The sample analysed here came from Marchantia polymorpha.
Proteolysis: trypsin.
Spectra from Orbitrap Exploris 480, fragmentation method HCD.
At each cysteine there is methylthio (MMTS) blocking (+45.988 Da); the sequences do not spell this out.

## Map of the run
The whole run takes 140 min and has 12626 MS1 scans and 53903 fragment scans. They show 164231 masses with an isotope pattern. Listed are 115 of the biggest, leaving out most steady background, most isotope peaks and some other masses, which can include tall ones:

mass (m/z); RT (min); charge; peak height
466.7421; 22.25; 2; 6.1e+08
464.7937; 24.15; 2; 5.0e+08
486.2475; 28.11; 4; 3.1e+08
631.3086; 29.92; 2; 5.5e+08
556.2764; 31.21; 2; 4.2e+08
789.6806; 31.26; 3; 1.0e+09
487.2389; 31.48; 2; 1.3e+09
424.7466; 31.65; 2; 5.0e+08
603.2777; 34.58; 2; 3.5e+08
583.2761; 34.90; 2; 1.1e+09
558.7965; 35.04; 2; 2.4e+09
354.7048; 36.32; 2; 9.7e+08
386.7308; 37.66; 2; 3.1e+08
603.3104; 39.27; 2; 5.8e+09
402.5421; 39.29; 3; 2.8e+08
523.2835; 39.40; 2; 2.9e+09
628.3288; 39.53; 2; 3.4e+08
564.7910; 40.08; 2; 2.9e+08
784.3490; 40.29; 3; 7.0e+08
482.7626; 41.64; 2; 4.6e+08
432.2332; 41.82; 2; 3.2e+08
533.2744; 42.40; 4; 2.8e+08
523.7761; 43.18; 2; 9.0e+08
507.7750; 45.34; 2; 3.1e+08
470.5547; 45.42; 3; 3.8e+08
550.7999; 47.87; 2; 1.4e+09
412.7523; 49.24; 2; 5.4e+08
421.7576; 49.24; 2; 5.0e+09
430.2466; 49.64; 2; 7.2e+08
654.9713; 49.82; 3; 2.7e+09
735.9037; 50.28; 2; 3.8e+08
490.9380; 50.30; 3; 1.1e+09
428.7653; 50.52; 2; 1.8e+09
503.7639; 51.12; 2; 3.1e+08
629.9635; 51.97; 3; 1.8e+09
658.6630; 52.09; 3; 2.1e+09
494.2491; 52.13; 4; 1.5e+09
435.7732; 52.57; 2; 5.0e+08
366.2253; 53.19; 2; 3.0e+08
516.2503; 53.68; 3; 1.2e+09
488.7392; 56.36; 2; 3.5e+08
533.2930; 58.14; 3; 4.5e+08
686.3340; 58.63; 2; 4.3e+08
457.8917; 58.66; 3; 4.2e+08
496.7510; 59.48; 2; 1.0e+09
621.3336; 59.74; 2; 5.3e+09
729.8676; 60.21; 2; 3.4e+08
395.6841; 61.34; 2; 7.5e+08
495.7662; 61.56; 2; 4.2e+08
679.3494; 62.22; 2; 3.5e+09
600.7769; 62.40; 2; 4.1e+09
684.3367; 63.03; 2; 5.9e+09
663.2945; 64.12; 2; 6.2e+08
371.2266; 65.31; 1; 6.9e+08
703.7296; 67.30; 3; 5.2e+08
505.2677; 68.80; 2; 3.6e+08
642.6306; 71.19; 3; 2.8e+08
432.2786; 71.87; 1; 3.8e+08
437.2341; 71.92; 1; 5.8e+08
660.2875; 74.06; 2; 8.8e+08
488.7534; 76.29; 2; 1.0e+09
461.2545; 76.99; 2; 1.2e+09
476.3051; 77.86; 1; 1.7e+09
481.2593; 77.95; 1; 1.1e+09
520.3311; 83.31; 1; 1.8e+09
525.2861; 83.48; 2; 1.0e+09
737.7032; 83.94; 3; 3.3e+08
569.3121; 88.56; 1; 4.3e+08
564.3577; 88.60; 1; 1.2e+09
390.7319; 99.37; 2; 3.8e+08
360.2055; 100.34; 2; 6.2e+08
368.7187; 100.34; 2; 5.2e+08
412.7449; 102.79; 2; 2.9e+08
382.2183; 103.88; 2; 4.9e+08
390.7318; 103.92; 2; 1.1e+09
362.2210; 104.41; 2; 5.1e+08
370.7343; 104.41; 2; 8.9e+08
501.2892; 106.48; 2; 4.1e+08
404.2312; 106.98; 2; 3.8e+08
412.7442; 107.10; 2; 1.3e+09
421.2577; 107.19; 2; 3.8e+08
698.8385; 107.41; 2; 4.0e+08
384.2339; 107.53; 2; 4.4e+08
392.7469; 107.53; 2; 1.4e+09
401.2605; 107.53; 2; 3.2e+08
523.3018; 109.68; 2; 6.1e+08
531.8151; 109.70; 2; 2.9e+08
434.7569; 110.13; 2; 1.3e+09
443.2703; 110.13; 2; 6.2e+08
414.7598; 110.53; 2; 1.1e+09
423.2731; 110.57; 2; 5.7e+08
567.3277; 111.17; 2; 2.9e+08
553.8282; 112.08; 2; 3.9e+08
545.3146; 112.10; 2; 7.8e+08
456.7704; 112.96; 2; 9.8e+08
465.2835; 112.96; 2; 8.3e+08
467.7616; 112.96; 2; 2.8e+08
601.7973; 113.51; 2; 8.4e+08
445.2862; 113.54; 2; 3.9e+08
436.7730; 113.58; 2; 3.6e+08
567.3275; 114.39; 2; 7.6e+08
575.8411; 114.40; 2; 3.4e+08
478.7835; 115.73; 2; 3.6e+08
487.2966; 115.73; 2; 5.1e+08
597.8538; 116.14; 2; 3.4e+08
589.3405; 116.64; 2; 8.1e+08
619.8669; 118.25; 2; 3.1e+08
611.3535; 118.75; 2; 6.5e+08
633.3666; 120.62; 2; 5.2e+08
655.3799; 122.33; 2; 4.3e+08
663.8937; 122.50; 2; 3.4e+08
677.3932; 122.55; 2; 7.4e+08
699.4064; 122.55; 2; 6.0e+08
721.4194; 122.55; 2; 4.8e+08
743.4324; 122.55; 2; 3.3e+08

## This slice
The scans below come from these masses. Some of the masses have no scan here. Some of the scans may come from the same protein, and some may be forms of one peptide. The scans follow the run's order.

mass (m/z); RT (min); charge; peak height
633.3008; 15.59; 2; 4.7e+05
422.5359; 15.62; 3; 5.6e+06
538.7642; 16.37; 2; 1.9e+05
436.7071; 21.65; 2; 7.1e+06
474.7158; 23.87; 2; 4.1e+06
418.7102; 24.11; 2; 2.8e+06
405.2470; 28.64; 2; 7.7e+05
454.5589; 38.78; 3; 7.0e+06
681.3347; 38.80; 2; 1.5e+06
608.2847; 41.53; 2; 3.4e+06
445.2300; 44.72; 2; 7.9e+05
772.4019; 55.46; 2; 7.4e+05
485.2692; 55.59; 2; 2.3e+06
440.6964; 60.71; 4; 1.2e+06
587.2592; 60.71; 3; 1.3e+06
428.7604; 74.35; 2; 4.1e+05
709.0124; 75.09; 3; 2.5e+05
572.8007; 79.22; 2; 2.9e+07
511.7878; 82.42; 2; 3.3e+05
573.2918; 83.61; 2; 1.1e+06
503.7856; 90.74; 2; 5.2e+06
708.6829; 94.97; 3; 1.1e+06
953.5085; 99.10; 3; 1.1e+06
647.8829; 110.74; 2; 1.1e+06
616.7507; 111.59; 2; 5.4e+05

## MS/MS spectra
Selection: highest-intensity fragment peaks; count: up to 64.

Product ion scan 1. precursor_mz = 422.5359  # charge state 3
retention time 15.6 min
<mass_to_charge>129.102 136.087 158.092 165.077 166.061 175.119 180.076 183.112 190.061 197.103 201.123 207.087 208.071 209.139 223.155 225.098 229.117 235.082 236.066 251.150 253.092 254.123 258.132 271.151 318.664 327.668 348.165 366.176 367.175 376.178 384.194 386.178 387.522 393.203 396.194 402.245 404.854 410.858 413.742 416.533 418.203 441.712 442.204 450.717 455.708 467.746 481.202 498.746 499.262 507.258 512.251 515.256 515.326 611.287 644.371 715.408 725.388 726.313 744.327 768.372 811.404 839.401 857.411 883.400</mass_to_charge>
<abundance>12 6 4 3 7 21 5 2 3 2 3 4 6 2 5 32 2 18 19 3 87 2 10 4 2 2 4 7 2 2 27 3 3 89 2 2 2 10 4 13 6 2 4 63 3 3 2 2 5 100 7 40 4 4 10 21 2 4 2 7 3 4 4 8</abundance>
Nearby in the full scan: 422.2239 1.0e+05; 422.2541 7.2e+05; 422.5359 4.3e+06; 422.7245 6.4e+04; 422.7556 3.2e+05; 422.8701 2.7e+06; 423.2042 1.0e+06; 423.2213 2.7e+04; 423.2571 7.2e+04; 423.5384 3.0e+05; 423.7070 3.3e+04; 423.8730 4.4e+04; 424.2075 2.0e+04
Matched peaks: 175.119 is y1 +R; 418.203 is y4 +GGE; 515.256 is y5 +P; 258.132 is y5 2+; 393.203 is y8 2+ +GGR; 450.717 is y9 2+ +D; 507.258 is y10 2+ +L; 253.092 is b2 +DH; 366.176 is b3 +L; 481.202 is b4 +D; 376.178 is b7 2+ +GGR; 158.092 is y1-NH3; 327.668 is y6-NH3 2+; 768.372 is y8-NH3; 384.194 is y8-H2O 2+; 883.400 is y9-NH3; 441.712 is y9-H2O 2+; 442.204 is y9-NH3 2+; 498.746 is y10-NH3 2+; 235.082 is b2-H2O; 348.165 is b3-H2O; 367.175 is b7-H2O 2+; 225.098 is a2; 416.533 is prec-H2O 3+; 201.123 is int(LD-CO); 223.155 is int(HL-CO); 229.117 is int(LD); 251.150 is int(HL); 271.151 is int(GGR); 386.178 is int(DGGR)
Putative peptide: DHLDGGRPGGER (confidence 0.99)
Likely interfering peptide: KAELVQR/2 at m/z 422.25, with 402.245 is y3; 515.326 is y4; 644.371 is y5; 715.408 is y6

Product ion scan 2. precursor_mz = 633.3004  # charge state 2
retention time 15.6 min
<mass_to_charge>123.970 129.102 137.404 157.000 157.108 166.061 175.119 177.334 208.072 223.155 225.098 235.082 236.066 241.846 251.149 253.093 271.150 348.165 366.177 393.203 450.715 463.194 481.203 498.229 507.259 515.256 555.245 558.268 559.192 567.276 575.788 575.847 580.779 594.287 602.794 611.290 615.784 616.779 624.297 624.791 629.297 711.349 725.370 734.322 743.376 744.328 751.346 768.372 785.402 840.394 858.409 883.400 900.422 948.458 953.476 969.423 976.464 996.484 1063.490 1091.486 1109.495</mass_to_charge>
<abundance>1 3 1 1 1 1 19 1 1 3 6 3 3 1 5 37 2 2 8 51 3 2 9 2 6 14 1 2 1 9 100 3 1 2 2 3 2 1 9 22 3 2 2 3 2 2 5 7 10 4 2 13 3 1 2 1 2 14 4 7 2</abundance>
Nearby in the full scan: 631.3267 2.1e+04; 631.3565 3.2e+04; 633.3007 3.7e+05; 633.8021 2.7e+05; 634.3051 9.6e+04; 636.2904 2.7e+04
The same neutral mass as scan 1, in a different charge state and at about the same time. Shared peaks include scan 1's b2, b3, b4, y1, y5, y8 2+, y9 2+ and y10 2+.
Matched peaks: 175.119 is y1 +R; 515.256 is y5; 785.402 is y8 +GGR; 393.203 is y8 2+; 900.422 is y9 +D; 450.715 is y9 2+; 507.259 is y10 2+ +L; 575.788 is y11 2+ +H; 253.093 is b2 +DH; 366.177 is b3 +L; 481.203 is b4 +D; 751.346 is b7 +GGR; 1091.486 is b11; 157.108 is y1-H2O; 498.229 is y5-NH3; 711.349 is y7-NH3; 768.372 is y8-NH3; 883.400 is y9-NH3; 996.484 is y10-NH3; 567.276 is y11-NH3 2+; 235.082 is b2-H2O; 348.165 is b3-H2O; 463.194 is b4-H2O; 734.322 is b7-NH3; 225.098 is a2; 1063.490 is a11; 624.297 is prec-H2O 2+; 624.791 is prec-NH3 2+; 223.155 is int(HL-CO); 251.149 is int(HL); 271.150 is int(GGR)
Putative peptide: DHLDGGRPGGER (confidence 0.99)

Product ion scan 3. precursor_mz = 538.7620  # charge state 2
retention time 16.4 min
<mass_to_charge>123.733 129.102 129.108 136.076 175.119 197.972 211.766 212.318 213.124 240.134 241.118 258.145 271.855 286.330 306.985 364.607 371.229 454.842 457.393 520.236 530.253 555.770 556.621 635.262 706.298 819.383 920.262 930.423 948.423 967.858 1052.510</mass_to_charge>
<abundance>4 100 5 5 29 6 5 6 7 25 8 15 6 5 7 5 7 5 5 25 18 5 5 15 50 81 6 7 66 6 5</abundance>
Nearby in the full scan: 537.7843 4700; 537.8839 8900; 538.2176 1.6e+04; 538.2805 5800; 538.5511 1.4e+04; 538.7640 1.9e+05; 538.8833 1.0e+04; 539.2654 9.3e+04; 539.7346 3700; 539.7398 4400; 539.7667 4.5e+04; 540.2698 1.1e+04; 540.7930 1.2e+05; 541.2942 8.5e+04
Matched peaks: 175.119 is y1 +R; 520.236 is y4 +ETD; 635.262 is y5 +D; 706.298 is y6 +A; 819.383 is y7 +I; 948.423 is y8 +E; 258.145 is b2 +KE; 371.229 is b3 +I; 930.423 is y8-H2O; 240.134 is b2-H2O; 241.118 is b2-NH3; 213.124 is b4-NH3 2+; 530.253 is prec-NH3 2+
Putative peptide: KEIADETDR (confidence 0.99)

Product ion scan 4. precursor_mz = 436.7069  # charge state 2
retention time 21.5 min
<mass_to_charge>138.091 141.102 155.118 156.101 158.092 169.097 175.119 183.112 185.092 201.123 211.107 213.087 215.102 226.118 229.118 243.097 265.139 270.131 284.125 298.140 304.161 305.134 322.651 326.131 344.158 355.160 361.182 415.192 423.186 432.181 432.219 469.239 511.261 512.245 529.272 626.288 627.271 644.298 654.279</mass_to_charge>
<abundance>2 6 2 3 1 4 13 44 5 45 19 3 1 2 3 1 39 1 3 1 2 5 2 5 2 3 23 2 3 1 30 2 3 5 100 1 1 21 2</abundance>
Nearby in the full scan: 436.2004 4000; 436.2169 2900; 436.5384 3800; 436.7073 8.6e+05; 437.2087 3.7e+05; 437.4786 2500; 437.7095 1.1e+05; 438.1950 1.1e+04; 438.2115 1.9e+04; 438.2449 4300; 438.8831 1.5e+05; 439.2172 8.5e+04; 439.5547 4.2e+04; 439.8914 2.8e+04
Matched peaks: 175.119 is y1 +R; 304.161 is y2 +E; 361.182 is y3 +G; 432.219 is y4 +A; 529.272 is y5 +P; 265.139 is y5 2+; 644.298 is y6 +D; 322.651 is y6 2+; 229.118 is b2 +EV; 158.092 is y1-NH3; 344.158 is y3-NH3; 415.192 is y4-NH3; 511.261 is y5-H2O; 626.288 is y6-H2O; 627.271 is y6-NH3; 211.107 is b2-H2O; 326.131 is b3-H2O; 423.186 is b4-H2O; 201.123 is a2; 141.102 is int(PA-CO); 169.097 is int(PA); 185.092 is int(DP-CO); 213.087 is int(DP); 215.102 is int(VD); 226.118 is int(PAG); 284.125 is int(DPA); 355.160 is int(PAGE)
Putative peptide: EVDPAGER (confidence 0.99)

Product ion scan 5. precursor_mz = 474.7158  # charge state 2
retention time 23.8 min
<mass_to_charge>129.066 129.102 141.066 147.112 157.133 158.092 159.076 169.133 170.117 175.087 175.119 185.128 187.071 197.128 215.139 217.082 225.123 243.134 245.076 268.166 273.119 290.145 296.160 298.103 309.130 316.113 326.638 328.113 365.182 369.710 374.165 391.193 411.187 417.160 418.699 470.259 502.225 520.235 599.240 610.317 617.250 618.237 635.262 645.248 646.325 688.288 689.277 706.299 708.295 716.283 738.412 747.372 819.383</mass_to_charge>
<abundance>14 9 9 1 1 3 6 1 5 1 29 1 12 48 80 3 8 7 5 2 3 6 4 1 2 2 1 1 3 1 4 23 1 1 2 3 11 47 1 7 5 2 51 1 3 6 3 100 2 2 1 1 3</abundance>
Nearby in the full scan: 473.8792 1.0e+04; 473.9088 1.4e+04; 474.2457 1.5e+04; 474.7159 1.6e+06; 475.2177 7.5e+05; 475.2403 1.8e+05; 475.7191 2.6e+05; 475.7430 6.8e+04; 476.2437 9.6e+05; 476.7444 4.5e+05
Relative to scan 3, this peptide measures about 128.09 Da lighter. The peaks in common include that scan's y1, y4, y5, y6 and y7. Shifted by that mass: scan 3's b3 to 243.134 (b2 here).
Matched peaks: 175.119 is y1 +R; 290.145 is y2 +D; 391.193 is y3 +T; 520.235 is y4 +E; 635.262 is y5 +D; 706.299 is y6 +A; 819.383 is y7 +I; 243.134 is b2 +EI; 158.092 is y1-NH3; 273.119 is y2-NH3; 374.165 is y3-NH3; 502.225 is y4-H2O; 617.250 is y5-H2O; 618.237 is y5-NH3; 309.130 is y5-H2O 2+; 688.288 is y6-H2O; 689.277 is y6-NH3; 225.123 is b2-H2O; 296.160 is b3-H2O; 411.187 is b4-H2O; 215.139 is a2; 157.133 is int(IA-CO); 159.076 is int(AD-CO); 185.128 is int(IA); 187.071 is int(AD); 217.082 is int(TD); 245.076 is int(DE); 298.103 is int(ADE-H2O); 316.113 is int(ADE); 417.160 is int(ADET)
Putative peptide: EIADETDR (confidence 0.99)

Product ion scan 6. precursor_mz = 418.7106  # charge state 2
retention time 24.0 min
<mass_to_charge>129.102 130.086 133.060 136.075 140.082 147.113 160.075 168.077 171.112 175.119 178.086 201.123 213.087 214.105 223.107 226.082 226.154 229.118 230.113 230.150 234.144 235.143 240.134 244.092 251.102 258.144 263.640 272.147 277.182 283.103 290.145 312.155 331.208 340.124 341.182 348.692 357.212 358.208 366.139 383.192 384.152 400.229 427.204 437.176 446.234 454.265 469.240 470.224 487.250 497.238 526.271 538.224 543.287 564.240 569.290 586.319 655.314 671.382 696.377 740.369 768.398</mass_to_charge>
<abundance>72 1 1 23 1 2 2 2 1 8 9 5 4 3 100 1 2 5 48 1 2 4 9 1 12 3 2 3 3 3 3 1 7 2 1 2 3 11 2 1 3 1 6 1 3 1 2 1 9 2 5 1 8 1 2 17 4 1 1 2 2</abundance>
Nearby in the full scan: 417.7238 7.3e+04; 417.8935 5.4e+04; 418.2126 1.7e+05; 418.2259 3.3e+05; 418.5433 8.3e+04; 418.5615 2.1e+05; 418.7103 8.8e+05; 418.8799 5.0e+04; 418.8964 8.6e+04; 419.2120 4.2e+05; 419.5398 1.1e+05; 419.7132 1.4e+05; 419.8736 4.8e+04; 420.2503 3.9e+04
Matched peaks: 133.060 is y1 +N; 230.113 is y2 +P; 358.208 is y3 +K; 487.250 is y4 +E; 586.319 is y5 +V; 251.102 is b2 +SY; 213.087 is y2-NH3; 341.182 is y3-NH3; 469.240 is y4-H2O; 470.224 is y4-NH3; 569.290 is y5-NH3; 223.107 is a2; 201.123 is int(VE-CO); 226.154 is int(KP); 229.118 is int(VE); 230.150 is int(EK-CO); 240.134 is int(EK-H2O); 258.144 is int(EK); 357.212 is int(VEK); 454.265 is int(VEKP); 136.075 is imm Y
Putative peptide: SYVEKPN (confidence 0.99)

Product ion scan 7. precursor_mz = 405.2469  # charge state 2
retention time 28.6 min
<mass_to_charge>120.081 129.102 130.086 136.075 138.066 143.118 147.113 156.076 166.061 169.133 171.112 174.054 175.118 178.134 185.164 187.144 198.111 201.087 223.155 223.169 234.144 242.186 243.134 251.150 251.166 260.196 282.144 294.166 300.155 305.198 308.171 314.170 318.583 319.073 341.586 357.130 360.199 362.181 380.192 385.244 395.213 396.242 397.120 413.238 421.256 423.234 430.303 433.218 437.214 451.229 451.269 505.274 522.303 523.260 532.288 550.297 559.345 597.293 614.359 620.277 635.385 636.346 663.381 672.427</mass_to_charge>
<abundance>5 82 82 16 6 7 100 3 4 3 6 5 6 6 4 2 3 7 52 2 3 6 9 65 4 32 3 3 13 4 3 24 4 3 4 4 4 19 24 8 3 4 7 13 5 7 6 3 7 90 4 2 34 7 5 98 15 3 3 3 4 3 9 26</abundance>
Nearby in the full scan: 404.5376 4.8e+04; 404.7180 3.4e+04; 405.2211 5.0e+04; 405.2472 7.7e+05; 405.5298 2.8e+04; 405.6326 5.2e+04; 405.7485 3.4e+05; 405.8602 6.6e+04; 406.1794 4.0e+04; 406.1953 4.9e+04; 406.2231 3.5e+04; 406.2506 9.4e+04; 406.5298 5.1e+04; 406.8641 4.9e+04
Matched peaks: 147.113 is y1 +K; 260.196 is y2 +I; 430.303 is y4 +AV; 559.345 is y5 +E; 672.427 is y6 +L; 251.150 is b2 +HL; 380.192 is b3 +E; 451.229 is b4 +A; 550.297 is b5 +V; 663.381 is b6 +I; 129.102 is y1-H2O; 130.086 is y1-NH3; 242.186 is y2-H2O; 362.181 is b3-H2O; 433.218 is b4-H2O; 532.288 is b5-H2O; 223.155 is a2; 423.234 is a4; 522.303 is a5; 635.385 is a6; 396.242 is prec-H2O 2+; 143.118 is int(AV-CO); 171.112 is int(AV); 201.087 is int(EA); 243.134 is int(LE); 282.144 is int(EAV-H2O); 300.155 is int(EAV); 314.170 is int(LEA); 413.238 is int(LEAV)
Putative peptide: HLEAVIK (confidence 0.99)

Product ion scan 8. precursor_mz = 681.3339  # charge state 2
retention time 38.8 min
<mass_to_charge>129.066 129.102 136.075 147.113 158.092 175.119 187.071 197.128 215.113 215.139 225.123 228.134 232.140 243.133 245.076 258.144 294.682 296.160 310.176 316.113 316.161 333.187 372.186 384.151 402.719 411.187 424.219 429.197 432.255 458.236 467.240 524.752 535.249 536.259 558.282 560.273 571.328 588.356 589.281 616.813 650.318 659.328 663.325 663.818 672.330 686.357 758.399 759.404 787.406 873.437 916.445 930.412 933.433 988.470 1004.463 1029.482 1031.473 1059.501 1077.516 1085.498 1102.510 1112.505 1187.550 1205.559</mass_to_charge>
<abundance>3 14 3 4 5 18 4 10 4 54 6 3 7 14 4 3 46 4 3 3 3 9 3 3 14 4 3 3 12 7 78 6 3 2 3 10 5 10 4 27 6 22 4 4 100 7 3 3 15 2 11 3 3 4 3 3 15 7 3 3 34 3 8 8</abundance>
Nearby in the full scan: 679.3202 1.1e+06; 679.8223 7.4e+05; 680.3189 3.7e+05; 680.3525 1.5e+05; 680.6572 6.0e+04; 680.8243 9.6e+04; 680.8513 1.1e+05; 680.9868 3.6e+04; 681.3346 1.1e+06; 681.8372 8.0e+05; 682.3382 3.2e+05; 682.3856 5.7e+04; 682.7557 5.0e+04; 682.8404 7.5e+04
Matched peaks: 175.119 is y1 +R; 232.140 is y2 +G; 333.187 is y3 +T; 432.255 is y4 +V; 588.356 is y5 +R; 402.719 is y7 2+ +TD; 467.240 is y8 2+ +E; 524.752 is y9 2+ +D; 560.273 is y10 2+ +A; 616.813 is y11 2+ +I; 243.133 is b2 +EI; 429.197 is b4 +AD; 930.412 is b8; 1029.482 is b9 +V; 1187.550 is b11 +TG; 158.092 is y1-NH3; 215.113 is y2-NH3; 316.161 is y3-NH3; 571.328 is y5-NH3; 686.357 is y6-NH3; 787.406 is y7-NH3; 916.445 is y8-NH3; 458.236 is y8-H2O 2+; 1031.473 is y9-NH3; 1102.510 is y10-NH3; 225.123 is b2-H2O; 296.160 is b3-H2O; 411.187 is b4-H2O; 215.139 is a2; 672.330 is prec-H2O 2+; 187.071 is int(AD); 245.076 is int(DE); 258.144 is int(VTG); 316.113 is int(ADE)
Putative peptide: EIADETDRVTGR (confidence 0.99)

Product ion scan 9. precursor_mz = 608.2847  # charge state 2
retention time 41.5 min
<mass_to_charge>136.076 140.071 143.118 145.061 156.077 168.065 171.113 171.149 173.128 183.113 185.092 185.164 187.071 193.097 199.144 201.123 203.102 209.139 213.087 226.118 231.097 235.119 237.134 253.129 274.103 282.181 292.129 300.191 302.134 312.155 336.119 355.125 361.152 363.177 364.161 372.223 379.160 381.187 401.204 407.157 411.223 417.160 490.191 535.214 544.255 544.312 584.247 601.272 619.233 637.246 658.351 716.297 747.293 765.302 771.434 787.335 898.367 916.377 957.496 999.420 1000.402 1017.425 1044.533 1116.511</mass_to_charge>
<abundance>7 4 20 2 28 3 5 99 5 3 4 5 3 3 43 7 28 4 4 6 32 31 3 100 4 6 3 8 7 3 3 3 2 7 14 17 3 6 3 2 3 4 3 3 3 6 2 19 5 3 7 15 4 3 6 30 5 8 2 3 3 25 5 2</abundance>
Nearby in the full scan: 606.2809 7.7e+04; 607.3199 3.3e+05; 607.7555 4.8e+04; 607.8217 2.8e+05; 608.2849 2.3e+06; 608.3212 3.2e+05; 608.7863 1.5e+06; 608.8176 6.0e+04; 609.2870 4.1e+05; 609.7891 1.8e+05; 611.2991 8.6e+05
Matched peaks: 156.077 is y1 +H; 253.129 is y2 +P; 381.187 is y3 +Q; 544.255 is y4 +Y; 601.272 is y5 +G; 716.297 is y6 +D; 787.335 is y7 +A; 916.377 is y8 +E; 1017.425 is y9 +T; 199.144 is b2 +VV; 300.191 is b3 +T; 235.119 is y2-H2O; 363.177 is y3-H2O; 364.161 is y3-NH3; 584.247 is y5-NH3; 898.367 is y8-H2O; 999.420 is y9-H2O; 1000.402 is y9-NH3; 282.181 is b3-H2O; 411.223 is b4-H2O; 171.149 is a2; 173.128 is int(VT-CO); 183.113 is int(VT-H2O); 187.071 is int(AD); 201.123 is int(VT); 203.102 is int(TE-CO); 213.087 is int(TE-H2O); 226.118 is int(QP); 231.097 is int(TE); 292.129 is int(YQ); 302.134 is int(TEA); 336.119 is int(DGY); 401.204 is int(VTEA); 407.157 is int(ADGY); 417.160 is int(TEAD); 136.076 is imm Y
Putative peptide: VVTEADGYQPH (confidence 0.99)

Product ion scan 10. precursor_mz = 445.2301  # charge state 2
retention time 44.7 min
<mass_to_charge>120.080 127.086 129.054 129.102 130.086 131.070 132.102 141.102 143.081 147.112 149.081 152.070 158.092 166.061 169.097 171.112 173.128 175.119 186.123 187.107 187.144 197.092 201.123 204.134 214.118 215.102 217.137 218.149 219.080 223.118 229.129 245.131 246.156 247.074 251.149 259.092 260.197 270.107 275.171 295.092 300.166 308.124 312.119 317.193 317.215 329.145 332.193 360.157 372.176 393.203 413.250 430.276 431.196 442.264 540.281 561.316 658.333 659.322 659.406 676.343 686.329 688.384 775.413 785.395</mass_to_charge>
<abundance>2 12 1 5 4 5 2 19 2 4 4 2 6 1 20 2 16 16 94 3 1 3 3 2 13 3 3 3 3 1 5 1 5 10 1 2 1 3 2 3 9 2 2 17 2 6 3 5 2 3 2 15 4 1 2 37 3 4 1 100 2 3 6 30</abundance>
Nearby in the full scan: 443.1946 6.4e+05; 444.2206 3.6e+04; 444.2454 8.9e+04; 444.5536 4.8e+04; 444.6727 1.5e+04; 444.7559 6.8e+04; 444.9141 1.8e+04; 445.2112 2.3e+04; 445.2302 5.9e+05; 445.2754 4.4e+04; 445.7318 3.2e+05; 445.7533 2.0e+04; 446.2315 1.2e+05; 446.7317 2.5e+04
Matched peaks: 175.119 is y1 +R; 246.156 is y2 +A; 317.193 is y3 +A; 430.276 is y4 +I; 561.316 is y5 +M; 676.343 is y6 +D; 775.413 is y7 +V; 214.118 is b2 +NV; 329.145 is b3 +D; 158.092 is y1-NH3; 229.129 is y2-NH3; 300.166 is y3-NH3; 413.250 is y4-NH3; 658.333 is y6-H2O; 659.322 is y6-NH3; 197.092 is b2-NH3; 312.119 is b3-NH3; 186.123 is a2; 143.081 is int(AA); 187.107 is int(VD-CO); 215.102 is int(VD); 217.137 is int(MI-CO); 219.080 is int(DM-CO); 245.131 is int(MI); 247.074 is int(DM); 360.157 is int(DMI); 431.196 is int(DMIA)
Putative peptide: NVDMIAAR (confidence 0.99)

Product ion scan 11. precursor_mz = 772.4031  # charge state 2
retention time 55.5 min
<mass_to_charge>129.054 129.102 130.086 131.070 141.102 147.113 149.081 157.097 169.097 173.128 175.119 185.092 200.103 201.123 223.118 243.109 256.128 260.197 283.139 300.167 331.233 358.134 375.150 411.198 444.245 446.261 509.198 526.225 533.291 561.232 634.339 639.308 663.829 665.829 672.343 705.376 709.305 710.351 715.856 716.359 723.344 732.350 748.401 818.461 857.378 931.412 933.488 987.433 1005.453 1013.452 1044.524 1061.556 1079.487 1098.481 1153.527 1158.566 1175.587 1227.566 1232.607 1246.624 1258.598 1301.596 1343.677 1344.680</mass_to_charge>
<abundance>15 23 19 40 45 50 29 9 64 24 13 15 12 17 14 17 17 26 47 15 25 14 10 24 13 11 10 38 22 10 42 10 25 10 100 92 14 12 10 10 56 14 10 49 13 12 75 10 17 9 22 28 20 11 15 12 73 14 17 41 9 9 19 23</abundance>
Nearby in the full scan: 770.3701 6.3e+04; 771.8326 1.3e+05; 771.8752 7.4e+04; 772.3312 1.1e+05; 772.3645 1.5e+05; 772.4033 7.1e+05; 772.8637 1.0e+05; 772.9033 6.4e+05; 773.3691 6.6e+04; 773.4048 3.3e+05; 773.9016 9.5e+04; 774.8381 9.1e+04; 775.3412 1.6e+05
Matched peaks: 147.113 is y1 +K; 260.197 is y2 +I; 331.233 is y3 +A; 446.261 is y4 +D; 533.291 is y5 +S; 634.339 is y6 +T; 705.376 is y7 +A; 818.461 is y8 +I; 933.488 is y9 +D; 1175.587 is y11 +NQ; 1246.624 is y12 +A; 1343.677 is y13 +P; 672.343 is y13 2+; 715.856 is y14 2+ +S; 201.123 is b2 +IS; 129.102 is y1-H2O; 130.086 is y1-NH3; 1044.524 is y10-NH3; 1158.566 is y11-NH3; 663.829 is y13-NH3 2+; 173.128 is a2; 141.102 is int(PA-CO); 157.097 is int(SP-CO); 169.097 is int(PA); 185.092 is int(SP); 243.109 is int(NQ); 256.128 is int(SPA); 283.139 is int(PAN); 358.134 is int(NQD); 375.150 is int(ATSD); 411.198 is int(PANQ); 526.225 is int(PANQD); 639.308 is int(PANQDI); 716.359 is y14 2+ isotope; 1344.680 is y13 isotope
Putative peptide: ISPANQDIATSDAIK (confidence 0.99)

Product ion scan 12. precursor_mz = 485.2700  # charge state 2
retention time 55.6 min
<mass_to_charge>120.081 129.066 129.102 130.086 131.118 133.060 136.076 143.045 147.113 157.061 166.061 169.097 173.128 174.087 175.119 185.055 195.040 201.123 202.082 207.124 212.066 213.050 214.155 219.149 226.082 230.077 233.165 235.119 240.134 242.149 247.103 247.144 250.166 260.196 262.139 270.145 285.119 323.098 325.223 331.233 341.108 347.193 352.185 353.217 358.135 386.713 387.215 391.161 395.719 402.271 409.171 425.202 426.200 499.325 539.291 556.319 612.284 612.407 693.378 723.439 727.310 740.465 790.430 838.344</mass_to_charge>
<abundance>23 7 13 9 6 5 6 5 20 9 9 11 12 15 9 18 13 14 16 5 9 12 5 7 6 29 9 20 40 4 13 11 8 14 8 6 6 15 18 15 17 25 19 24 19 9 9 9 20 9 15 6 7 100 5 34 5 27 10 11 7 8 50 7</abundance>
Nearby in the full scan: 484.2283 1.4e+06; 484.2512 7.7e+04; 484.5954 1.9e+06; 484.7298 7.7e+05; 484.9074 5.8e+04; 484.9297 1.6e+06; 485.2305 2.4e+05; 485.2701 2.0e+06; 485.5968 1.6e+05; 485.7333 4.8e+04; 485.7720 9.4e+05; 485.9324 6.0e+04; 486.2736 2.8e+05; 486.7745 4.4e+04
Matched peaks: 147.113 is y1 +K; 260.196 is y2 +L; 331.233 is y3 +A; 402.271 is y4 +A; 499.325 is y5 +P; 250.166 is y5 2+; 612.407 is y6 +L; 740.465 is y7 +Q; 230.077 is b2 +DN; 358.135 is b3 +Q; 129.102 is y1-H2O; 130.086 is y1-NH3; 723.439 is y7-NH3; 212.066 is b2-H2O; 213.050 is b2-NH3; 341.108 is b3-NH3; 202.082 is a2; 240.134 is int(PAA); 353.217 is int(LPAA)
Putative peptide: DNQLPAALK (confidence 0.99)

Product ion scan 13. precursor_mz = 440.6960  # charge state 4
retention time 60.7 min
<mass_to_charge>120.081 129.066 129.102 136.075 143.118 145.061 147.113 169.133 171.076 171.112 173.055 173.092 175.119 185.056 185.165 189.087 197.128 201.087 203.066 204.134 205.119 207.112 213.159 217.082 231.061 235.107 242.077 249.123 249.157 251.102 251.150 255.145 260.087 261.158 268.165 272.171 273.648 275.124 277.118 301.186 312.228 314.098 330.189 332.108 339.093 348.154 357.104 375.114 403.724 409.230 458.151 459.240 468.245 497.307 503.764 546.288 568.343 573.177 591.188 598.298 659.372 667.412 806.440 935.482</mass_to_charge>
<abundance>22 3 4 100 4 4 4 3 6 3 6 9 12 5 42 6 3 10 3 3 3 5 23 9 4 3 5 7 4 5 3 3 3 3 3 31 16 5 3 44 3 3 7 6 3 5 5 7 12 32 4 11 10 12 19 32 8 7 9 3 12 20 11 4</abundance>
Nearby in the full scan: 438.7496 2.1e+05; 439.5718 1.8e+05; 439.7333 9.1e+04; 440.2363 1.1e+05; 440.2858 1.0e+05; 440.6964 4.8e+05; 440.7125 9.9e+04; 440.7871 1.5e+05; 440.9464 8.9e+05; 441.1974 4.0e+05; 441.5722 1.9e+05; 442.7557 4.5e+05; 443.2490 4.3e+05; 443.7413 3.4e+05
Matched peaks: 175.119 is y1 +R; 272.171 is y2 +P; 409.230 is y3 +H; 205.119 is y3 2+; 546.288 is y4 +H; 273.648 is y4 2+; 659.372 is y5 +L; 330.189 is y5 2+; 806.440 is y6 +F; 403.724 is y6 2+; 935.482 is y7 +E; 468.245 is y7 2+; 503.764 is y8 2+ +A; 217.082 is b2 +TD; 332.108 is b3 +D; 591.188 is b6 +GSD; 255.145 is y2-NH3; 459.240 is y7-H2O 2+; 314.098 is b3-H2O; 458.151 is b5-H2O; 573.177 is b6-H2O; 189.087 is a2; 145.061 is int(GS); 173.055 is int(DG); 173.092 is int(AE-CO); 185.056 is int(SD-H2O); 201.087 is int(AE); 203.066 is int(SD); 207.112 is int(YA-CO); 231.061 is int(DD); 235.107 is int(YA); 242.077 is int(DGS-H2O); 249.123 is int(EF-CO); 251.150 is int(LH); 260.087 is int(DGS); 261.158 is int(FL); 275.124 is int(HH); 277.118 is int(EF); 348.154 is int(AEF); 375.114 is int(DDGS); 120.081 is imm F; 136.075 is imm Y
Putative peptide: TDDGSDYAEFLHHPR (confidence 0.99)

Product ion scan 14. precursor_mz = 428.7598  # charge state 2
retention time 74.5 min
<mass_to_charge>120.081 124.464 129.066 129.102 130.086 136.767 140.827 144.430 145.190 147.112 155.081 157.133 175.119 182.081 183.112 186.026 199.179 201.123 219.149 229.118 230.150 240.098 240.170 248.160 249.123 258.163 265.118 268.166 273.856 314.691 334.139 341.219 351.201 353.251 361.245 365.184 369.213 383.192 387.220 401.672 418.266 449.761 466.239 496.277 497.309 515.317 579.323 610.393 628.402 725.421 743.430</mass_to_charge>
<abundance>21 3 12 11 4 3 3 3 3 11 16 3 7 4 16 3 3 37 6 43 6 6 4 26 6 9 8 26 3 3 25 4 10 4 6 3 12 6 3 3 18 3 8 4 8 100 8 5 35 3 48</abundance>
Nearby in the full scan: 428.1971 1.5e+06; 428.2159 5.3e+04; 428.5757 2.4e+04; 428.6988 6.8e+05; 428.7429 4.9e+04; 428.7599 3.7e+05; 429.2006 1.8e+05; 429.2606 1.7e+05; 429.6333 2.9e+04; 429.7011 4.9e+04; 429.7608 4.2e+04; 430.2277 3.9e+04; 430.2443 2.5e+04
Matched peaks: 147.112 is y1 +K; 248.160 is y2 +T; 361.245 is y3 +L; 418.266 is y4 +G; 515.317 is y5 +P; 258.163 is y5 2+; 628.402 is y6 +L; 743.430 is y7 +D; 229.118 is b2 +ID; 496.277 is b5 +LPG; 129.102 is y1-H2O; 130.086 is y1-NH3; 230.150 is y2-H2O; 497.309 is y5-H2O; 610.393 is y6-H2O; 725.421 is y7-H2O; 201.123 is a2; 155.081 is int(PG); 268.166 is int(LPG); 369.213 is int(PGLT); 383.192 is int(DLPG)
Putative peptide: IDLPGLTK (confidence 0.99)

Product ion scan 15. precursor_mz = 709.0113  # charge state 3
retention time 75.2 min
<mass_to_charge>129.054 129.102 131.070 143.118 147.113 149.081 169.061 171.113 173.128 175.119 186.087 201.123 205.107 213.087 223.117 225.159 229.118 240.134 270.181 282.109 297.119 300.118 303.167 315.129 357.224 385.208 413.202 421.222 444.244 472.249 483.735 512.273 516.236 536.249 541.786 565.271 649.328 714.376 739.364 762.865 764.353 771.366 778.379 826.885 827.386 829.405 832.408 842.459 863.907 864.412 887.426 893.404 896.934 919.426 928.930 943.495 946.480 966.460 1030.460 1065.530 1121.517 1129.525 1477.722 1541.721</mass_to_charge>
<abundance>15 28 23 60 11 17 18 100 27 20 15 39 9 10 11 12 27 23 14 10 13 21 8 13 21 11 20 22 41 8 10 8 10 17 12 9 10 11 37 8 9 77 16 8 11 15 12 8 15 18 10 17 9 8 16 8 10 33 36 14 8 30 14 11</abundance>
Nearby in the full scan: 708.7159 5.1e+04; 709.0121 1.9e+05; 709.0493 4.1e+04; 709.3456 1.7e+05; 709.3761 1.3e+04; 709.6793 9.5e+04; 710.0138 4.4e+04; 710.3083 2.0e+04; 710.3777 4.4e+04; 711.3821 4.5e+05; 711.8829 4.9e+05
Matched peaks: 175.119 is y1 +R; 421.222 is y3 +M[Oxidation]V; 536.249 is y4 +N[Deamidated]; 778.379 is y6 +IE; 893.404 is y7 +D; 1030.460 is y8 +H; 1129.525 is y9 +V; 565.271 is y9 2+; 1541.721 is y13; 771.366 is y13 2+; 863.907 is y15 2+ +GQ; 171.113 is b2 +VA; 270.181 is b3 +V; 357.224 is y3-CH4SO; 472.249 is y4-CH4SO; 714.376 is y6-CH4SO; 829.405 is y7-CH4SO; 966.460 is y8-CH4SO; 1065.530 is y9-CH4SO; 1477.722 is y13-CH4SO; 739.364 is y13-CH4SO 2+; 826.885 is y14-NH3 2+; 919.426 is y16-H2O 2+; 143.118 is a2; 282.109 is int(PDS-H2O); 297.119 is int(EGQ-H2O); 300.118 is int(PDS); 315.129 is int(EGQ); 413.202 is int(PDSI); 512.273 is int(PDSIV); 649.328 is int(PDSIVH); 827.386 is y14-NH3 2+ isotope; 864.412 is y15 2+ isotope
Putative peptide: VAVEGQPDSIVHDIEN[Deamidated]M[Oxidation]VR (confidence 0.99)

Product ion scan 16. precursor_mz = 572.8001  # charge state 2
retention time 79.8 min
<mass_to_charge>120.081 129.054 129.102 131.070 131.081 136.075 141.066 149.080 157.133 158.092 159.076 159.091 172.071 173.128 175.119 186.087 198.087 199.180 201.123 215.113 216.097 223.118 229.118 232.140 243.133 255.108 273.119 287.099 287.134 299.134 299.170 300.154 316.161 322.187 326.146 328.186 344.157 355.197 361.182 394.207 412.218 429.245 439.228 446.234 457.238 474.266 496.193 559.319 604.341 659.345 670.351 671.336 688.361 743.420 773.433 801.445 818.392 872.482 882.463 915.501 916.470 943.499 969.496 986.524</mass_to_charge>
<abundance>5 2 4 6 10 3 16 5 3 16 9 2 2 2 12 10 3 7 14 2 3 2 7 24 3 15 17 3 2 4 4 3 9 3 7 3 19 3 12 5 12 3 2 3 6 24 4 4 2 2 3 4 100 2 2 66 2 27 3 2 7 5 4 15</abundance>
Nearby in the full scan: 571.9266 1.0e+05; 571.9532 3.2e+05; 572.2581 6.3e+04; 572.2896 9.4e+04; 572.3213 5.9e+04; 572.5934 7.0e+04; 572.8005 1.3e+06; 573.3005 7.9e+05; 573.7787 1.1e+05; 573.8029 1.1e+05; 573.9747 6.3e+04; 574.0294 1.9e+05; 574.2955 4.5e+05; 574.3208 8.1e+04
Matched peaks: 175.119 is y1 +R; 232.140 is y2 +G; 361.182 is y3 +E; 474.266 is y4 +L; 688.361 is y6 +DV; 801.445 is y7 +L; 872.482 is y8 +A; 986.524 is y9 +N; 159.076 is b2 +GT; 273.119 is b3 +N; 344.157 is b4 +A; 457.238 is b5 +L; 671.336 is b7 +DV; 158.092 is y1-NH3; 215.113 is y2-NH3; 670.351 is y6-H2O; 969.496 is y9-NH3; 141.066 is b2-H2O; 255.108 is b3-H2O; 326.146 is b4-H2O; 439.228 is b5-H2O; 131.081 is a2; 316.161 is a4; 429.245 is a5; 186.087 is int(NA); 198.087 is int(TN-H2O); 201.123 is int(LD-CO); 216.097 is int(TN); 229.118 is int(LD); 243.133 is int(LE); 287.134 is int(TNA); 299.170 is int(NAL); 300.154 is int(ALD); 328.186 is int(LDV)
Putative peptide: GTNALDVLEGR (confidence 0.99)

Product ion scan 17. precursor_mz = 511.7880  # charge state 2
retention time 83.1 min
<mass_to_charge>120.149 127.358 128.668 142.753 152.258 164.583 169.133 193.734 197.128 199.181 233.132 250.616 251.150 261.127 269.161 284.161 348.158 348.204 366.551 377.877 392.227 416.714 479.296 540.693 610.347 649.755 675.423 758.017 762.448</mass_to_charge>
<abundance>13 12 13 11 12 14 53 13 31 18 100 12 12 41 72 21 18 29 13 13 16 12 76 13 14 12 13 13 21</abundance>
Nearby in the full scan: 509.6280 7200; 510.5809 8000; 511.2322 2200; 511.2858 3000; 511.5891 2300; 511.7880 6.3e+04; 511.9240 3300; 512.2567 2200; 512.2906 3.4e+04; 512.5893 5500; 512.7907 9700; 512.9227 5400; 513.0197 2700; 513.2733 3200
Matched peaks: 269.161 is y2 +HL; 479.296 is y4 +PI; 675.423 is y6 +PV; 762.448 is y7 +S; 261.127 is b2 +M[Oxidation]I; 348.158 is b3 +S; 251.150 is y2-H2O; 197.128 is b2-CH4SO; 284.161 is b3-CH4SO; 233.132 is a2; 348.204 is int(PIH)
Putative peptide: M[Oxidation]ISPVPIHL (confidence 0.99)

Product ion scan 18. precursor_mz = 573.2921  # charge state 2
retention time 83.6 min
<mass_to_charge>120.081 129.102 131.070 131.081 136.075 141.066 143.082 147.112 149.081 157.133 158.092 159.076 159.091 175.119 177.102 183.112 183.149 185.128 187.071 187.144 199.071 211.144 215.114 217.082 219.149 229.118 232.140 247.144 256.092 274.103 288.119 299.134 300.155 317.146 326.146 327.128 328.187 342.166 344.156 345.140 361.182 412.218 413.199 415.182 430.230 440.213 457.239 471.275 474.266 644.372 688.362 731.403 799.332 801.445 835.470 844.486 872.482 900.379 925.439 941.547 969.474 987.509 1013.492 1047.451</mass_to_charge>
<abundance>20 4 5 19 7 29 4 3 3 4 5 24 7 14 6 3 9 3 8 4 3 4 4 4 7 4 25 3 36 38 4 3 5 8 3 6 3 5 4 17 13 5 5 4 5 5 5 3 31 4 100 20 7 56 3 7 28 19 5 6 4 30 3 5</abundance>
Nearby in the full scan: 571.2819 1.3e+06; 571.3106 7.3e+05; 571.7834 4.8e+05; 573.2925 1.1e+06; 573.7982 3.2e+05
Relative to scan 16, this peptide measures about 0.98 Da heavier. Shared peaks include that scan's b2, y1, y2, y3, y4, y6, y7 and y8. Moved by the same mass: that scan's b3 to 274.103, b4 to 345.140, y9 to 987.509.
Matched peaks: 175.119 is y1 +R; 232.140 is y2 +G; 361.182 is y3 +E; 474.266 is y4 +L; 688.362 is y6 +DV; 801.445 is y7 +L; 872.482 is y8 +A; 987.509 is y9 +N[Deamidated]; 159.076 is b2 +GT; 274.103 is b3 +N[Deamidated]; 345.140 is b4 +A; 158.092 is y1-NH3; 215.114 is y2-NH3; 344.156 is y3-NH3; 457.239 is y4-NH3; 141.066 is b2-H2O; 256.092 is b3-H2O; 327.128 is b4-H2O; 440.213 is b5-H2O; 131.081 is a2; 317.146 is a4; 157.133 is int(AL-CO); 185.128 is int(AL); 187.071 is int(N[Deamidated]A); 199.071 is int(TN[Deamidated]-H2O); 217.082 is int(TN[Deamidated]); 229.118 is int(LD); 288.119 is int(TN[Deamidated]A); 300.155 is int(N[Deamidated]AL); 328.187 is int(LDV); 415.182 is int(N[Deamidated]ALD)
Putative peptide: GTN[Deamidated]ALDVLEGR (confidence 0.99)

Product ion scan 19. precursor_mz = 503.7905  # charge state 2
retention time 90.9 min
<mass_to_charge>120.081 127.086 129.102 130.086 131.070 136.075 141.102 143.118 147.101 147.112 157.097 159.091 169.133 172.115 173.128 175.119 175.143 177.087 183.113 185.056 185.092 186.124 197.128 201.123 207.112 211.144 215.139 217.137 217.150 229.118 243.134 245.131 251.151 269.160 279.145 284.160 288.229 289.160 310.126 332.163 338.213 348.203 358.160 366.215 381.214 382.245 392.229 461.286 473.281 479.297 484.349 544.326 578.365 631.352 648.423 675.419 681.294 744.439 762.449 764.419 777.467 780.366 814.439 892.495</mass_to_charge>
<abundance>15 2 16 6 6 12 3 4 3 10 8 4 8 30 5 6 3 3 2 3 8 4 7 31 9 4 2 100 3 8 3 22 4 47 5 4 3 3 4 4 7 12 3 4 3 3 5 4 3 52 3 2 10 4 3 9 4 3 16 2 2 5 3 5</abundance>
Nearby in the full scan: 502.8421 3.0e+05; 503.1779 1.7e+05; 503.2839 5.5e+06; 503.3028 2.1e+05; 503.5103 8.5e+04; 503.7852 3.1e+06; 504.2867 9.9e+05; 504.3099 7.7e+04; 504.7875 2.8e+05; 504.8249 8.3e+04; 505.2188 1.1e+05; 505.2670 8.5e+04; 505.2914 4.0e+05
Relative to scan 17, the neutral mass is about 16.00 Da lighter. The peaks in common include that scan's y2, y4, y6 and y7. Shifted by that mass: scan 17's b2 to 245.131, b3 to 332.163.
Matched peaks: 269.160 is y2 +HL; 382.245 is y3 +I; 479.297 is y4 +P; 578.365 is y5 +V; 675.419 is y6 +P; 338.213 is y6 2+; 762.449 is y7 +S; 245.131 is b2 +MI; 332.163 is b3 +S; 251.151 is y2-H2O; 461.286 is y4-H2O; 744.439 is y7-H2O; 217.137 is a2; 157.097 is int(SP-CO); 169.133 is int(PV-CO); 173.128 is int(IS-CO); 183.113 is int(IS-H2O); 185.092 is int(SP); 197.128 is int(PV); 201.123 is int(IS); 211.144 is int(PI); 284.160 is int(SPV); 348.203 is int(PIH); 381.214 is int(SPVP); 544.326 is int(PVPIH)
Putative peptide: MISPVPIHL (confidence 0.99)

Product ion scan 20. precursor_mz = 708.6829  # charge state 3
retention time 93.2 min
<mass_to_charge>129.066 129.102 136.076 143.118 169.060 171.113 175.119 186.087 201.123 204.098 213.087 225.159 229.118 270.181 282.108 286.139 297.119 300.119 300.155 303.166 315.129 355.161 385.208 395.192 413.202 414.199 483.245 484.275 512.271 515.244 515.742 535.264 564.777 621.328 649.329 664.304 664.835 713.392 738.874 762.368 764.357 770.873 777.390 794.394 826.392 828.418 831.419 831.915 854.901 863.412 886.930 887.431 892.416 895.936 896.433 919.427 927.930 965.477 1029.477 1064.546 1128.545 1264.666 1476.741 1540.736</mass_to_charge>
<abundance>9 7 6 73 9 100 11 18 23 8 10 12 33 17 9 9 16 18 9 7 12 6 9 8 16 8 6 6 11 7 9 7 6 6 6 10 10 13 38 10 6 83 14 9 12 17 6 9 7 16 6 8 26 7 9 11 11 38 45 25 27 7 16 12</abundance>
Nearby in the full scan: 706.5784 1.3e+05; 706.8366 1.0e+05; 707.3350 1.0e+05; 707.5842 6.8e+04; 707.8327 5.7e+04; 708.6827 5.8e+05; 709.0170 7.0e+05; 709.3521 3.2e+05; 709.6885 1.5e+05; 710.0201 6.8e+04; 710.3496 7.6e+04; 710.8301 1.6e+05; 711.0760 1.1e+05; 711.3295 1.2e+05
Compared with scan 15, the neutral mass is about 0.99 Da lighter. The peaks in common include scan 15's b2, b3 and y1. Shifted by that mass: scan 15's y4 to 535.264, y6 to 777.390, y7 to 892.416, y8 to 1029.477, y9 to 1128.545.
Matched peaks: 175.119 is y1 +R; 535.264 is y4 +NM[Oxidation]V; 664.304 is y5 +E; 777.390 is y6 +I; 892.416 is y7 +D; 1029.477 is y8 +H; 515.244 is y8 2+; 1128.545 is y9 +V; 564.777 is y9 2+; 664.835 is y11 2+ +SI; 1540.736 is y13 +PD; 770.873 is y13 2+; 863.412 is y15 2+ +GQ; 927.930 is y16 2+ +E; 171.113 is b2 +VA; 270.181 is b3 +V; 713.392 is y6-CH4SO; 828.418 is y7-CH4SO; 965.477 is y8-CH4SO; 483.245 is y8-CH4SO 2+; 1064.546 is y9-CH4SO; 1264.666 is y11-CH4SO; 1476.741 is y13-CH4SO; 738.874 is y13-CH4SO 2+; 826.392 is y14-NH3 2+; 831.419 is y15-CH4SO 2+; 854.901 is y15-NH3 2+; 895.936 is y16-CH4SO 2+; 919.427 is y16-NH3 2+; 143.118 is a2; 186.087 is int(GQ); 201.123 is int(SI); 213.087 is int(PD); 229.118 is int(VE); 282.108 is int(PDS-H2O); 286.139 is int(VEG); 297.119 is int(EGQ-H2O); 300.119 is int(PDS); 300.155 is int(AVE); 315.129 is int(EGQ); 413.202 is int(PDSI); 414.199 is int(VEGQ); 512.271 is int(PDSIV); 649.329 is int(PDSIVH); 515.742 is y8 2+ isotope; 831.915 is y15-CH4SO 2+ isotope; 896.433 is y16-CH4SO 2+ isotope
Putative peptide: VAVEGQPDSIVHDIENM[Oxidation]VR (confidence 0.99)

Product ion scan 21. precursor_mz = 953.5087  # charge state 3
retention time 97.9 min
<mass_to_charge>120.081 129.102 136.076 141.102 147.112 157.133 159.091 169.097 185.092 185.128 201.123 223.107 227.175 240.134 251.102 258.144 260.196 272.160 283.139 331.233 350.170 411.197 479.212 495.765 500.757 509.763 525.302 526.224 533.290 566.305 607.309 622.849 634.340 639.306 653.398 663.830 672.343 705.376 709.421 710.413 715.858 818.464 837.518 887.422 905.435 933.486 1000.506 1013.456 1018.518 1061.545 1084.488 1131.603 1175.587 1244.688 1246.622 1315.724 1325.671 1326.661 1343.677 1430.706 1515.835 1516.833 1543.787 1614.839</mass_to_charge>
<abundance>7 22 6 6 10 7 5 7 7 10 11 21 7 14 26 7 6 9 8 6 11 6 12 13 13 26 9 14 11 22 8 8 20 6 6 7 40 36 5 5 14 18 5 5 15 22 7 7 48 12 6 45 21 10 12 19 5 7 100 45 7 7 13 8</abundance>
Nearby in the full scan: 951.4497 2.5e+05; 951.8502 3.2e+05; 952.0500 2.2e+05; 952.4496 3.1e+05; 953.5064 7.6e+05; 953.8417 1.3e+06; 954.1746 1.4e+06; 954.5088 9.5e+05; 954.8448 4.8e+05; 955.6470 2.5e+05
Relative to scan 11, the neutral mass is about 1314.71 Da heavier. The peaks in common include scan 11's y7, y8, y9, y11, y12, y13, y13 2+ and y14 2+. Shifted by that mass: that scan's b2 to 1515.835 (b14 here).
Matched peaks: 147.112 is y1 +K; 260.196 is y2 +I; 331.233 is y3 +A; 533.290 is y5 +SD; 634.340 is y6 +T; 705.376 is y7 +A; 818.464 is y8 +I; 933.486 is y9 +D; 1061.545 is y10 +Q; 1175.587 is y11 +N; 1246.622 is y12 +A; 1343.677 is y13 +P; 672.343 is y13 2+; 1430.706 is y14 +S; 715.858 is y14 2+; 1543.787 is y15 +I; 1614.839 is y16 +A; 251.102 is b2 +SY; 350.170 is b3 +V; 479.212 is b4 +E; 607.309 is b5 +K; 905.435 is b8 +PNS; 1018.518 is b9 +I; 509.763 is b9 2+; 1131.603 is b10 +I; 566.305 is b10 2+; 1244.688 is b11 +L; 622.849 is b11 2+; 1315.724 is b12 +A; 1515.835 is b14 +IS; 129.102 is y1-H2O; 258.144 is y5-H2O 2+; 1325.671 is y13-H2O; 1326.661 is y13-NH3; 663.830 is y13-NH3 2+; 887.422 is b8-H2O; 1000.506 is b9-H2O; 500.757 is b9-H2O 2+; 223.107 is a2; 141.102 is int(PA-CO); 157.133 is int(LA-CO); 169.097 is int(PA); 185.092 is int(SP); 185.128 is int(LA); 201.123 is int(SI); 227.175 is int(II); 272.160 is int(AIS); 283.139 is int(PAN); 411.197 is int(PANQ); 525.302 is int(PNSII); 526.224 is int(PANQD); 639.306 is int(PANQDI); 136.076 is imm Y; 1516.833 is b14 isotope
Putative peptide: SYVEKPNSIILAISPANQDIATSDAIK (confidence 0.99)

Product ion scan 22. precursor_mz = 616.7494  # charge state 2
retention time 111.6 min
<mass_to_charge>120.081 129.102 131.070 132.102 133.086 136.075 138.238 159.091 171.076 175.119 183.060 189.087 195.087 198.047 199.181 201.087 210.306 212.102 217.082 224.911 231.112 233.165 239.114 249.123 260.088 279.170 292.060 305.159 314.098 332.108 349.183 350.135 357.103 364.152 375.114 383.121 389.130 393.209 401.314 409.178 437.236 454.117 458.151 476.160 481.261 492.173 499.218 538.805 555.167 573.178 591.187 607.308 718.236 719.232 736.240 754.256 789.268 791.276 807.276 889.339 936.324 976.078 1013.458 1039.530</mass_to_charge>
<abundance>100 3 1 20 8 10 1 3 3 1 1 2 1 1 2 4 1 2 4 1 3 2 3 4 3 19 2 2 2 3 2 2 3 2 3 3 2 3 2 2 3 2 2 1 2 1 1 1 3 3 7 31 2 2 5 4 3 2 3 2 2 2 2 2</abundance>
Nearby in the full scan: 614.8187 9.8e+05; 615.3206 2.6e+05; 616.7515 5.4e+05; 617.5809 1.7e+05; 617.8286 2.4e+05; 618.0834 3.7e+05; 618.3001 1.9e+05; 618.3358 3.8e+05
Against scan 13, this peptide measures about 527.27 Da lighter. Shared peaks include that scan's b2, b3 and b6. Moved by the same mass: that scan's y5 to 132.102 (y1 here), y6 to 279.170 (y2 here).
Matched peaks: 132.102 is y1 +L; 279.170 is y2 +F; 217.082 is b2 +TD; 332.108 is b3 +D; 389.130 is b4 +G; 476.160 is b5 +S; 591.187 is b6 +D; 754.256 is b7 +Y; 314.098 is b3-H2O; 458.151 is b5-H2O; 573.178 is b6-H2O; 736.240 is b7-H2O; 807.276 is b8-H2O; 936.324 is b9-H2O; 189.087 is a2; 201.087 is int(AE); 260.088 is int(DGS); 350.135 is int(DYA); 364.152 is int(YAE); 375.114 is int(DDGS); 120.081 is imm F; 136.075 is imm Y
Putative peptide: TDDGSDYAEFL (confidence 0.99)

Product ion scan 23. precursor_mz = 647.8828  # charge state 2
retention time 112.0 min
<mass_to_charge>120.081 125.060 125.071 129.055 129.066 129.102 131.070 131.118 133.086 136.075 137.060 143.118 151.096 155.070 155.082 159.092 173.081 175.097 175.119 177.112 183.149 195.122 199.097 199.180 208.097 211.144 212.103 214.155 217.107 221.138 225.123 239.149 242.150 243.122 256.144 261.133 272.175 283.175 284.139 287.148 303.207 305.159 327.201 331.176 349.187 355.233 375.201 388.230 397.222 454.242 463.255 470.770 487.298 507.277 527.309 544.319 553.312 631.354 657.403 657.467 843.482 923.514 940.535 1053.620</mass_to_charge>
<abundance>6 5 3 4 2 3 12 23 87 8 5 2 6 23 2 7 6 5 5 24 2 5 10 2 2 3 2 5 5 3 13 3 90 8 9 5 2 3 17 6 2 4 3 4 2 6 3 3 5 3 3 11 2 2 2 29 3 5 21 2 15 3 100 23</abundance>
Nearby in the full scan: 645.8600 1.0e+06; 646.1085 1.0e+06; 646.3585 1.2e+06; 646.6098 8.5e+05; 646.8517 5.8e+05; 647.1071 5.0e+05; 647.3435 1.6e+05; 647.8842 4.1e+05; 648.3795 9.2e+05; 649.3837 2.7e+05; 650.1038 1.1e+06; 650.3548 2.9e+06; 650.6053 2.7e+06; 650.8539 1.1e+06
Matched peaks: 175.119 is y1 +R; 388.230 is y3 +VN; 487.298 is y4 +V; 544.319 is y5 +G; 657.403 is y6 +I; 843.482 is y7 +W; 940.535 is y8 +P; 470.770 is y8 2+; 1053.620 is y9 +L; 527.309 is y9 2+; 242.150 is b2 +LQ; 355.233 is b3 +L; 923.514 is y8-NH3; 225.123 is b2-NH3; 214.155 is a2; 183.149 is int(LP-CO); 211.144 is int(LP); 256.144 is int(PW-CO); 284.139 is int(PW); 397.222 is int(LPW); 454.242 is int(PWIG); 553.312 is int(PWIGV); 159.092 is imm W
Putative peptide: LQLPWIGVVNR (confidence 0.99)

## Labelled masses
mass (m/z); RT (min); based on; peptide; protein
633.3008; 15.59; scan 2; DHLDGGRPGGER; Uncharacterized protein (A0AAF6ANV0)
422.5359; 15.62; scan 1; DHLDGGRPGGER; Uncharacterized protein (A0AAF6ANV0)
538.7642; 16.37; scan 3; KEIADETDR; Uncharacterized protein (A0AAF6ANV0)
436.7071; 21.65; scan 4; EVDPAGER; Uncharacterized protein (A0AAF6ANV0)
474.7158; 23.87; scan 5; EIADETDR; Uncharacterized protein (A0AAF6ANV0)
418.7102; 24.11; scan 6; SYVEKPN; Uncharacterized protein (A0AAF6ANV0)
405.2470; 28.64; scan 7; HLEAVIK; Uncharacterized protein (A0AAF6ANV0)
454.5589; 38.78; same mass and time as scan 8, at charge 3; EIADETDRVTGR; Uncharacterized protein (A0AAF6ANV0)
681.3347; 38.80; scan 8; EIADETDRVTGR; Uncharacterized protein (A0AAF6ANV0)
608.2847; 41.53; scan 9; VVTEADGYQPH; Uncharacterized protein (A0AAF6ANV0)
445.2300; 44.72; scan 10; NVDMIAAR; Uncharacterized protein (A0AAF6ANV0)
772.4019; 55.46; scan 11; ISPANQDIATSDAIK; Uncharacterized protein (A0AAF6ANV0)
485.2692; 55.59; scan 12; DNQLPAALK; Uncharacterized protein (A0AAF6ANV0)
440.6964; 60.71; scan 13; TDDGSDYAEFLHHPR; Uncharacterized protein (A0AAF6ANV0)
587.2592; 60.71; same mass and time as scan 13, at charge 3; TDDGSDYAEFLHHPR; Uncharacterized protein (A0AAF6ANV0)
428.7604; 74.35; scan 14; IDLPGLTK; Uncharacterized protein (A0AAF6ANV0)
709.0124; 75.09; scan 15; VAVEGQPDSIVHDIEN[Deamidated]M[Oxidation]VR; Uncharacterized protein (A0AAF6ANV0)
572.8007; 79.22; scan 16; GTNALDVLEGR; Uncharacterized protein (A0AAF6ANV0)
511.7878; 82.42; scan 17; M[Oxidation]ISPVPIHL; Uncharacterized protein (A0AAF6ANV0)
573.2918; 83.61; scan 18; GTN[Deamidated]ALDVLEGR; Uncharacterized protein (A0AAF6ANV0)
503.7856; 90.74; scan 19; MISPVPIHL; Uncharacterized protein (A0AAF6ANV0)
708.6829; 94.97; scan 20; VAVEGQPDSIVHDIENM[Oxidation]VR; Uncharacterized protein (A0AAF6ANV0)
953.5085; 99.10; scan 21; SYVEKPNSIILAISPANQDIATSDAIK; Uncharacterized protein (A0AAF6ANV0)
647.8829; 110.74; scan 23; LQLPWIGVVNR; Uncharacterized protein (A0AAF6ANV0)
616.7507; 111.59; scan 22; TDDGSDYAEFL; Uncharacterized protein (A0AAF6ANV0)

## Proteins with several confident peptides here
- Scans 1, 2, 3, 4, 5, 6, 7, 8, 9, 10, 11, 12, 13, 14, 15, 16, 17, 18, 19, 20, 21, 22 and 23: 19 peptides of Uncharacterized protein (Mp_1g11000, A0AAF6ANV0). These scans cover residues 79-93, 104-116, 119-127, 140-193, 197-204, 218-228, 232-242, 250-257, 289-295, 347-358, 364-372 and 388-398 of its 711 residues.